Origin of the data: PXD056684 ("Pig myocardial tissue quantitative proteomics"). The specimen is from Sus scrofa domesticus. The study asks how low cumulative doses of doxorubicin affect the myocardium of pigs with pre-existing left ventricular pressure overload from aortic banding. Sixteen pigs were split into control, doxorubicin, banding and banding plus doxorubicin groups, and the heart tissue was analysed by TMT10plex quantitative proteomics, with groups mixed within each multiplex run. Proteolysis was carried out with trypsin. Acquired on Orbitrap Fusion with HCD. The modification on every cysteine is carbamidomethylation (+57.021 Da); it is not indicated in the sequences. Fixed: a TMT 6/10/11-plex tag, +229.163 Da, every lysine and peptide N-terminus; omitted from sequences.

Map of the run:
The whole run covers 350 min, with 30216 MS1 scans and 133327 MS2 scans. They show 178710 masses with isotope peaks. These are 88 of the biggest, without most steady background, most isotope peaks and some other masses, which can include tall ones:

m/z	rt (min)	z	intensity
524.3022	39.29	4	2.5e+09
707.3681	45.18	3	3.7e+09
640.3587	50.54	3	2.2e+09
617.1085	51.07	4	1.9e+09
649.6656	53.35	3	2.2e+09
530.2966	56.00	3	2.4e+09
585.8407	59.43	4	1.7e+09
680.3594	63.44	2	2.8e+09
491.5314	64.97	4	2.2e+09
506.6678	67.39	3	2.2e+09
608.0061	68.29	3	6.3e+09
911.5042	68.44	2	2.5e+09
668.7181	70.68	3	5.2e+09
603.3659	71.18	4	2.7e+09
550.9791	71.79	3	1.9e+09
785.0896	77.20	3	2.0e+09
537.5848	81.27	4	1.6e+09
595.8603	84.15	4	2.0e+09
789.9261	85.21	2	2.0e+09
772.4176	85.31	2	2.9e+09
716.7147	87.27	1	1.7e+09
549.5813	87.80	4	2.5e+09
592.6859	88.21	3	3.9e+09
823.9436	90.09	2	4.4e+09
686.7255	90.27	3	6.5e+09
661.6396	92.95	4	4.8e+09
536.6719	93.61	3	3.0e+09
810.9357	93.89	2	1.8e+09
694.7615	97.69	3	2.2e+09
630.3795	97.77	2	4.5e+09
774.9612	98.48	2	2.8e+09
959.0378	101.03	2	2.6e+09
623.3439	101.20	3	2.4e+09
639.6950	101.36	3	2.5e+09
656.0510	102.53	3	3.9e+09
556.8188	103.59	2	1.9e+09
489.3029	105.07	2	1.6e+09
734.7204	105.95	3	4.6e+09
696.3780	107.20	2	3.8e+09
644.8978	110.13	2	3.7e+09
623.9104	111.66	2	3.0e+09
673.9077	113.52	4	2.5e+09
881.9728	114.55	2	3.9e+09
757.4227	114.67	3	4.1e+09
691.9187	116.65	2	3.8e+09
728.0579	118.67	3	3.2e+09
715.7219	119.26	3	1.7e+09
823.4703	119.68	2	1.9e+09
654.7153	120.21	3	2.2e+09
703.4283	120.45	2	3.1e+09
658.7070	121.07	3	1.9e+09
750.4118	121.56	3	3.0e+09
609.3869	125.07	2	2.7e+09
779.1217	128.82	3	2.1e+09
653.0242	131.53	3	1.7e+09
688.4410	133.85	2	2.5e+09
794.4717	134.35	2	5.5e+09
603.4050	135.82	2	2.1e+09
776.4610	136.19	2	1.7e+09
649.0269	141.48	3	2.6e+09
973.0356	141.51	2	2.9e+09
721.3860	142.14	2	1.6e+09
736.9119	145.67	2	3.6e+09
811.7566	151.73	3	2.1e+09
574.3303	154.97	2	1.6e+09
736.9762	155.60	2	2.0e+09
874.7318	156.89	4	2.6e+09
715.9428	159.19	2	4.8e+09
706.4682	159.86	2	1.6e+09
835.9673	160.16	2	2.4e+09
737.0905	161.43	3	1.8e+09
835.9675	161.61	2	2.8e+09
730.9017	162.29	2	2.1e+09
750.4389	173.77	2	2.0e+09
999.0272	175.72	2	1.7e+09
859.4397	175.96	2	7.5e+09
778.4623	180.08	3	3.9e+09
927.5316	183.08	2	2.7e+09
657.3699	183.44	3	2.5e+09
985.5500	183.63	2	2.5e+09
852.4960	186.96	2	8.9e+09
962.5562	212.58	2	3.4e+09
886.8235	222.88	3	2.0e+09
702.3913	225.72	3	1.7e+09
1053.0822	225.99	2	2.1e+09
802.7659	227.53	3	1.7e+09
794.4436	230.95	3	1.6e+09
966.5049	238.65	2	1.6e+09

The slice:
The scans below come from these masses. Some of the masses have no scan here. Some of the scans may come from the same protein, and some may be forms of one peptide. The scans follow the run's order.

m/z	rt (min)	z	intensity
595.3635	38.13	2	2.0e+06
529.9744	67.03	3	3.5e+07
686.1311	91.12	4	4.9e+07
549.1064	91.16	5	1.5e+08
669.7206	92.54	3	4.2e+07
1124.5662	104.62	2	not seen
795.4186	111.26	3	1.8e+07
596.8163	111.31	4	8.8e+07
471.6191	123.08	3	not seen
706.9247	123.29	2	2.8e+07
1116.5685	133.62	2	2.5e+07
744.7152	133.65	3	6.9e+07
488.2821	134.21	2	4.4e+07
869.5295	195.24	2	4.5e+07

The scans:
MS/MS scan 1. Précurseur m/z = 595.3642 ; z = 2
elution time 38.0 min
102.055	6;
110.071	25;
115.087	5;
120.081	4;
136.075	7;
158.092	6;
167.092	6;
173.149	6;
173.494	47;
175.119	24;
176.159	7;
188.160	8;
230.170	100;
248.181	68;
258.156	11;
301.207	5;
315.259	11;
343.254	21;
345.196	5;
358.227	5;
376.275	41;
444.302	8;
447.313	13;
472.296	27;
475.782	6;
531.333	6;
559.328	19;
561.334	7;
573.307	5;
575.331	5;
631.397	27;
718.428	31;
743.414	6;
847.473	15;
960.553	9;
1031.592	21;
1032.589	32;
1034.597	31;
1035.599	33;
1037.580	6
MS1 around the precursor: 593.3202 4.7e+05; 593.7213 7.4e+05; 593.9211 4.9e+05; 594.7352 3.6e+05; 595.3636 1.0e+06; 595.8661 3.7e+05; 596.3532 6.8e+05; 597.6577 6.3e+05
Explained peaks:
mz,ion
376.28,y1 +K
447.31,y2 +A
631.40,y4 +PS
718.43,y5 +S
847.47,y6 +E
343.25,b1 +L
472.30,b2 +E
559.33,b3 +S
743.41,b5 +PS
315.26,a1
444.30,a2
531.33,a3
102.06,imm E
230.17,cleaved tag
Hits:
  LESPSAK (80%)
  none of these (20%)

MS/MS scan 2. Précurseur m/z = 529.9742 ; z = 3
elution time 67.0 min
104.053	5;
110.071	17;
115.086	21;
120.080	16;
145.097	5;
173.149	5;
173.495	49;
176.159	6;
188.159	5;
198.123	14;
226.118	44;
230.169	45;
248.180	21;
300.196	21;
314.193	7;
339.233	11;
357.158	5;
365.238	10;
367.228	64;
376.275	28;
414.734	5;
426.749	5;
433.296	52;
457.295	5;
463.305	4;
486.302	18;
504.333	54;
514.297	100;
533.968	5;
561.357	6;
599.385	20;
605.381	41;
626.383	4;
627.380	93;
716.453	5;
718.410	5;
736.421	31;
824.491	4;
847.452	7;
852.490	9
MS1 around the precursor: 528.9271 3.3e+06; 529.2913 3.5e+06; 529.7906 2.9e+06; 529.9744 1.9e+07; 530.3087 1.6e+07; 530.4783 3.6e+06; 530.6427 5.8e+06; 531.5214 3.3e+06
Explained peaks:
mz,ion
376.28,y1 +K
433.30,y2 +G
504.33,y3 +A
605.38,y4 +T
736.42,y5 +M
367.23,b1 +H
514.30,b2 +F
627.38,b3 +I
314.19,b3^2
852.49,b5 +PQ
426.75,b5^2
718.41,y5-18
847.45,y6-17
339.23,a1
486.30,a2
599.39,a3
824.49,a5
198.12,PQ-28 internal
226.12,PQ internal
357.16,PQM internal
104.05,imm M
110.07,imm H
120.08,imm F
230.17,cleaved tag
Hits:
  HFIPQMTAGK (99%)

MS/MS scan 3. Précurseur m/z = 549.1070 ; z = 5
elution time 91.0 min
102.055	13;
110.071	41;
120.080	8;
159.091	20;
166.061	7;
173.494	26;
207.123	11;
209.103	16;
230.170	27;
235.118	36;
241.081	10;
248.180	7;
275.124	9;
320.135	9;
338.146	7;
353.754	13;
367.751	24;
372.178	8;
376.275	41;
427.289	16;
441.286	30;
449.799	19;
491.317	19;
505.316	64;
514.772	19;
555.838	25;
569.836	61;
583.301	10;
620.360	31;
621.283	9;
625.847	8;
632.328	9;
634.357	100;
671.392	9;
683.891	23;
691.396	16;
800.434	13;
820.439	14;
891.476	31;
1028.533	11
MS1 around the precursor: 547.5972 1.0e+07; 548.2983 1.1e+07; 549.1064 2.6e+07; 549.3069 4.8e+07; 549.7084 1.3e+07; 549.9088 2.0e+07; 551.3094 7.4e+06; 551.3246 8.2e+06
Explained peaks:
mz,ion
376.28,y1 +K
505.32,y2 +E
691.40,y3 +W
820.44,y4 +E
891.48,y5 +A
1028.53,y6 +H
514.77,y6^2
583.30,y7^2 +H
367.75,b2^2 +KF
441.29,b3^2 +F
569.84,b5^2 +QE
634.36,b6^2 +E
683.89,b7^2 +V
625.85,b6-17^2
207.12,PH-28 internal
209.10,HA internal
235.12,PH internal
275.12,HH internal
320.14,HAE-18 internal
338.15,HAE internal
372.18,PHH internal
102.06,imm E
110.07,imm H
120.08,imm F
159.09,imm W
230.17,cleaved tag
Hits:
  KFFQEEVIPHHAEWEK (99%)

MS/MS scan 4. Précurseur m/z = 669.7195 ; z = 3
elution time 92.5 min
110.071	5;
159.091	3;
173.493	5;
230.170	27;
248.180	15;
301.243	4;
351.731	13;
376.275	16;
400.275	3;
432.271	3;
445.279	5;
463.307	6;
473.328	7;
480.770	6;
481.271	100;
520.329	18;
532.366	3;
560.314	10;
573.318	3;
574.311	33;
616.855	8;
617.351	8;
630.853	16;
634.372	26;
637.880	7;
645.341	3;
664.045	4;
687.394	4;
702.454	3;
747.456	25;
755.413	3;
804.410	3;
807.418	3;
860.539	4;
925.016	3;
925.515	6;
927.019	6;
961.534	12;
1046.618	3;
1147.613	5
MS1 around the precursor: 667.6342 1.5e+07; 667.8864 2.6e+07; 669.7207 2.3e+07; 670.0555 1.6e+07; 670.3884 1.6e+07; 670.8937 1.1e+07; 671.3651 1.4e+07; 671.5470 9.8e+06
Explained peaks:
mz,ion
376.28,y1 +K
463.31,y2 +S
520.33,y3 +G
634.37,y4 +N
747.46,y5 +L
860.54,y6 +I
1046.62,y7 +W
702.45,b2 +KD
351.73,b2^2
961.53,b5 +GSD
481.27,b5^2
1147.61,b6 +W
574.31,b6^2
630.85,b7^2 +I
687.39,b8^2 +L
617.35,y4-17
664.05,precursor-17^3
159.09,imm W
230.17,cleaved tag
Hits:
  KDGSDWILNGSK (99%)

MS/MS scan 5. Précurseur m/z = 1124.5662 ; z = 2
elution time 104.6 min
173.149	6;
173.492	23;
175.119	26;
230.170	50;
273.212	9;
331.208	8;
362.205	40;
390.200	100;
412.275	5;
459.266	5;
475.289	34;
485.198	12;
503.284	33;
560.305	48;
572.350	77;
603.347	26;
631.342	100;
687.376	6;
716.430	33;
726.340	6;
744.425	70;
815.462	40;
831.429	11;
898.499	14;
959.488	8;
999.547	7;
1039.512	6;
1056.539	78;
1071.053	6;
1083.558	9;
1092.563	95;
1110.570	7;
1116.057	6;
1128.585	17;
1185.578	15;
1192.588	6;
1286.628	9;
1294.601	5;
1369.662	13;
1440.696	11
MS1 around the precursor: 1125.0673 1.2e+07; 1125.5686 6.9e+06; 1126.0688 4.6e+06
Explained peaks:
mz,ion
175.12,y1 +R
331.21,y3 +GV
459.27,y4 +Q
572.35,y5 +L
687.38,y6 +D
831.43,y8 +GS
959.49,y10 +GA
1056.54,y11 +P
1185.58,y12 +E
1286.63,y13 +T
390.20,b1 +C
503.28,b2 +I
560.31,b3 +G
631.34,b4 +A
744.43,b5 +I
815.46,b6 +A
1192.59,b9 +M[Oxidation]TE
1039.51,y11-17
1369.66,y14-64
1440.70,y15-64
898.50,b7-64
999.55,b8-64
1128.59,b9-64
362.21,a1
475.29,a2
603.35,a4
716.43,a5
1092.56,precursor-64^2
1116.06,precursor-17^2
485.20,PGAGSD internal
230.17,cleaved tag
Hits:
  CIGAIAM[Oxidation]TEPGAGSDLQGVR (99%)

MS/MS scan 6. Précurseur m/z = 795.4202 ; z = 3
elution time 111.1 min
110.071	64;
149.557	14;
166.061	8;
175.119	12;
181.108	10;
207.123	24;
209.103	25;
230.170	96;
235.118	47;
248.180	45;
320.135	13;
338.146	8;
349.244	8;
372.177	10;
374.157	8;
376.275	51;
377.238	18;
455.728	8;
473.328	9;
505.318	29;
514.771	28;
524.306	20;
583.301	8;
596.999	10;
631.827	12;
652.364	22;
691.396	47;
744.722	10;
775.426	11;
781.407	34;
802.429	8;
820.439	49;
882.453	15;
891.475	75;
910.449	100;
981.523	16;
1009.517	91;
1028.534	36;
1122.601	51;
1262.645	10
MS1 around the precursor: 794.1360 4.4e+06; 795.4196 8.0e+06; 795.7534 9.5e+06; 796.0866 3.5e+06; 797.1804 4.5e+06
Relative to scan 3, the neutral mass is about 357.26 Da lighter. Shared peaks include scan 3's y1, y2, y3, y4, y5, y6, y6^2 and y7^2.
Explained peaks:
mz,ion
376.28,y1 +K
505.32,y2 +E
691.40,y3 +W
820.44,y4 +E
891.48,y5 +A
1028.53,y6 +H
514.77,y6^2
583.30,y7^2 +H
1262.65,y8 +P
631.83,y8^2
802.43,y11^2 +EVI
377.24,b1 +F
524.31,b2 +F
652.36,b3 +Q
781.41,b4 +E
910.45,b5 +E
1009.52,b6 +V
1122.60,b7 +I
349.24,a1
882.45,a5
981.52,a6
181.11,HA-28 internal
207.12,PH-28 internal
209.10,HA internal
235.12,PH internal
320.14,HAE-18 internal
338.15,HAE internal
372.18,PHH internal
110.07,imm H
230.17,cleaved tag
Hits:
  FFQEEVIPHHAEWEK (99%)

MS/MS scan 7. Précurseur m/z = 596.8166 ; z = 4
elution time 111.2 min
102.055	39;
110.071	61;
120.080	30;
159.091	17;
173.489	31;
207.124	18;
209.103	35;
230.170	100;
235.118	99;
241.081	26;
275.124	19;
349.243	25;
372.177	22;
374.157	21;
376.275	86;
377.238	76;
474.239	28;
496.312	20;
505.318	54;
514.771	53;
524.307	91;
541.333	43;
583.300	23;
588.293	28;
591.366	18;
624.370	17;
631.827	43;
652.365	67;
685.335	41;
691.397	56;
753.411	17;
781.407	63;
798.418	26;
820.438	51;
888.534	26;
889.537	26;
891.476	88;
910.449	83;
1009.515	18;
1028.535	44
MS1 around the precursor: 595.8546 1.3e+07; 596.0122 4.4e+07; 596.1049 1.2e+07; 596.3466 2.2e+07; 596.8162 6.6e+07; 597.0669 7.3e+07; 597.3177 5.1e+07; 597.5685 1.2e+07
The same neutral mass as scan 6, in a different charge state and at about the same time. Recurring here: scan 6's y2, y3, y4, y5, y6, y6^2, y7^2 and y8^2.
Explained peaks:
mz,ion
376.28,y1 +K
505.32,y2 +E
691.40,y3 +W
820.44,y4 +E
891.48,y5 +A
1028.54,y6 +H
514.77,y6^2
583.30,y7^2 +H
631.83,y8^2 +P
377.24,b1 +F
524.31,b2 +F
652.37,b3 +Q
781.41,b4 +E
910.45,b5 +E
1009.52,b6 +V
349.24,a1
496.31,a2
624.37,a3
753.41,a4
207.12,PH-28 internal
209.10,HA internal
235.12,PH internal
275.12,HH internal
372.18,PHH internal
102.06,imm E
110.07,imm H
120.08,imm F
159.09,imm W
230.17,cleaved tag
Hits:
  FFQEEVIPHHAEWEK (99%)

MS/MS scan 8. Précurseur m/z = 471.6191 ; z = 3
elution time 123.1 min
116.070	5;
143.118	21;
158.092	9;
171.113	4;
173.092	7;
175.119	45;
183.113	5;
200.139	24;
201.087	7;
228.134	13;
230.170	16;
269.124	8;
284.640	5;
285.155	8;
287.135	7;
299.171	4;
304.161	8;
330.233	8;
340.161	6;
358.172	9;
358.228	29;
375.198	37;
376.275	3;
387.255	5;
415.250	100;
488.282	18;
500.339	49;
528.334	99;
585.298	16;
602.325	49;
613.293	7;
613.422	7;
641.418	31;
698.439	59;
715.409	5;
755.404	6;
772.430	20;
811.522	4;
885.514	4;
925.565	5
Explained peaks:
mz,ion
175.12,y1 +R
304.16,y2 +E
375.20,y3 +A
488.28,y4 +I
602.33,y5 +N
715.41,y6 +I
772.43,y7 +G
885.51,y8 +L
358.23,b1 +Q
415.25,b2 +G
528.33,b3 +L
641.42,b4 +L
698.44,b5 +G
811.52,b6 +I
925.57,b7 +N
158.09,y1-17
287.14,y2-17
358.17,y3-17
585.30,y5-17
755.40,y7-17
330.23,a1
387.26,a2
500.34,a3
613.42,a4
143.12,GL-28 internal
171.11,GL internal
173.09,AE-28 internal
200.14,IN-28 internal
201.09,AE internal
228.13,IN internal
285.16,GIN internal
299.17,NIA internal
230.17,cleaved tag
Hits:
  QGLLGINIAER (99%)

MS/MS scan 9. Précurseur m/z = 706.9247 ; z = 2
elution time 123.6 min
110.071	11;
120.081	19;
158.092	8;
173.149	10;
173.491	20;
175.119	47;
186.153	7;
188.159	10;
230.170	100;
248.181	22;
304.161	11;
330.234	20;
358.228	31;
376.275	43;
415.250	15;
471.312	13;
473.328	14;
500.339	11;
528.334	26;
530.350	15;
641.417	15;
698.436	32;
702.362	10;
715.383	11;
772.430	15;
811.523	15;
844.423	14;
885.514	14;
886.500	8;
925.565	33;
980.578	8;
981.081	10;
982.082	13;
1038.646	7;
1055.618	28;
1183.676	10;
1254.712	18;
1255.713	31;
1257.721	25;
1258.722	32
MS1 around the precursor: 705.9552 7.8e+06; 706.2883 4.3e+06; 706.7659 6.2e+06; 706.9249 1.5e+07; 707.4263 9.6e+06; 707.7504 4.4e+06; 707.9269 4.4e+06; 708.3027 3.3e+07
Same neutral mass as scan 8, in a different charge state. Shared peaks include scan 8's b4, b5, b6, b7, y1, y2, y7 and y8.
Explained peaks:
mz,ion
175.12,y1 +R
304.16,y2 +E
772.43,y7
885.51,y8 +L
1055.62,y10 +GL
358.23,b1 +Q
415.25,b2 +G
528.33,b3 +L
641.42,b4 +L
698.44,b5 +G
811.52,b6 +I
925.57,b7 +N
1038.65,b8 +I
158.09,y1-17
980.58,y9-18
330.23,a1
500.34,a3
230.17,cleaved tag
Hits:
  QGLLGINIAER (99%)

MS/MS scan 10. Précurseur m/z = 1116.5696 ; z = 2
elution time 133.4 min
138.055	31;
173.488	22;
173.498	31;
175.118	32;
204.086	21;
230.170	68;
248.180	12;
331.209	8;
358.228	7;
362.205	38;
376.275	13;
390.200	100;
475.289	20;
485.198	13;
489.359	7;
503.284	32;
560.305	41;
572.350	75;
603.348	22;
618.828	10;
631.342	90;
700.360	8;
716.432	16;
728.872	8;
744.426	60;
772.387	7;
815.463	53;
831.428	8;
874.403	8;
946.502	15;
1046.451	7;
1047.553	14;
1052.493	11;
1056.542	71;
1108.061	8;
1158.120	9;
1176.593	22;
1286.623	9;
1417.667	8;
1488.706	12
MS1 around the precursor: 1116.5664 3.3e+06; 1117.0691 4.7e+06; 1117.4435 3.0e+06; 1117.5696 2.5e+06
Compared with scan 5, this peptide measures about 15.99 Da lighter. The peaks in common include that scan's b5, b6, y1, y3, y5, y8, y11 and y13. Shifted by that mass: that scan's b9 to 1176.59.
Explained peaks:
mz,ion
175.12,y1 +R
331.21,y3 +GV
572.35,y5 +LQ
831.43,y8 +GSD
1056.54,y11 +PGA
1286.62,y13 +TE
1417.67,y14 +M
1488.71,y15 +A
390.20,b1 +C
503.28,b2 +I
560.31,b3 +G
631.34,b4 +A
744.43,b5 +I
815.46,b6 +A
946.50,b7 +M
1047.55,b8 +T
1176.59,b9 +E
362.21,a1
475.29,a2
603.35,a4
716.43,a5
1108.06,precursor-17^2
485.20,PGAGSD internal
230.17,cleaved tag
Hits:
  CIGAIAMTEPGAGSDLQGVR (99%)

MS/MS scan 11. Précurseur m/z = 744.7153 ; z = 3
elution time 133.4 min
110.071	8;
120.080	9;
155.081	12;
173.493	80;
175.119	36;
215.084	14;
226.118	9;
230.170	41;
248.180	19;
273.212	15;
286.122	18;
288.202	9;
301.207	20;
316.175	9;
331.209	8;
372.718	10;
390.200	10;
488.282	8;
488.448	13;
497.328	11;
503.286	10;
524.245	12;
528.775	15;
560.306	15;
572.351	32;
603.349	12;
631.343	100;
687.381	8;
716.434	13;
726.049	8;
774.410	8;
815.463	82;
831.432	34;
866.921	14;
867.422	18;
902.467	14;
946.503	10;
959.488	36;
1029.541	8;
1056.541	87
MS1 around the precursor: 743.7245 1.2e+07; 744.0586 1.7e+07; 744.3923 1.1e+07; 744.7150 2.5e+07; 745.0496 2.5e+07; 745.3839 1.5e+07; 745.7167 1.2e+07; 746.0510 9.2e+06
Same neutral mass as scan 10, at another charge and at about the same time. The peaks in common include scan 10's b4, b6, b7, y1, y3, y5, y8 and y11.
Explained peaks:
mz,ion
175.12,y1 +R
331.21,y3 +GV
572.35,y5 +LQ
687.38,y6 +D
774.41,y7 +S
831.43,y8 +G
902.47,y9 +A
959.49,y10 +G
1056.54,y11 +P
528.78,y11^2
390.20,b1 +C
503.29,b2 +I
560.31,b3 +G
631.34,b4 +A
815.46,b6 +IA
946.50,b7 +M
1029.54,b8-18
603.35,a4
155.08,PG internal
226.12,PGA internal
230.17,cleaved tag
Hits:
  CIGAIAMTEPGAGSDLQGVR (99%)

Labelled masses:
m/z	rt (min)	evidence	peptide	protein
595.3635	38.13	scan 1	LESPSAK (uncertain)	ACADL, if the peptide is right
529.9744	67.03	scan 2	HFIPQMTAGK	ACADL
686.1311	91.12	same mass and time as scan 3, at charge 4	KFFQEEVIPHHAEWEK	ACADL
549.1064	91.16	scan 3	KFFQEEVIPHHAEWEK	ACADL
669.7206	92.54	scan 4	KDGSDWILNGSK	ACADL
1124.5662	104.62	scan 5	CIGAIAM[Oxidation]TEPGAGSDLQGVR	ACADL
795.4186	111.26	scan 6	FFQEEVIPHHAEWEK	ACADL
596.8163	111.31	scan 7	FFQEEVIPHHAEWEK	ACADL
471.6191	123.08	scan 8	QGLLGINIAER	ACADL
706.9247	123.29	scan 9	QGLLGINIAER	ACADL
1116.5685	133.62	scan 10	CIGAIAMTEPGAGSDLQGVR	ACADL
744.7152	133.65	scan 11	CIGAIAMTEPGAGSDLQGVR	ACADL
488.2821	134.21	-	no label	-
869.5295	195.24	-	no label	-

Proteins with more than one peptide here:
- Scans 2, 3, 4, 5, 6, 7, 8, 9, 10 and 11: 6 peptides of Long-chain specific acyl-CoA dehydrogenase, mitochondrial (ACADL, P79274). These scans cover residues 66-81, 96-106, 156-185 and 190-201 of its 430 residues. Scan 1 may belong here too.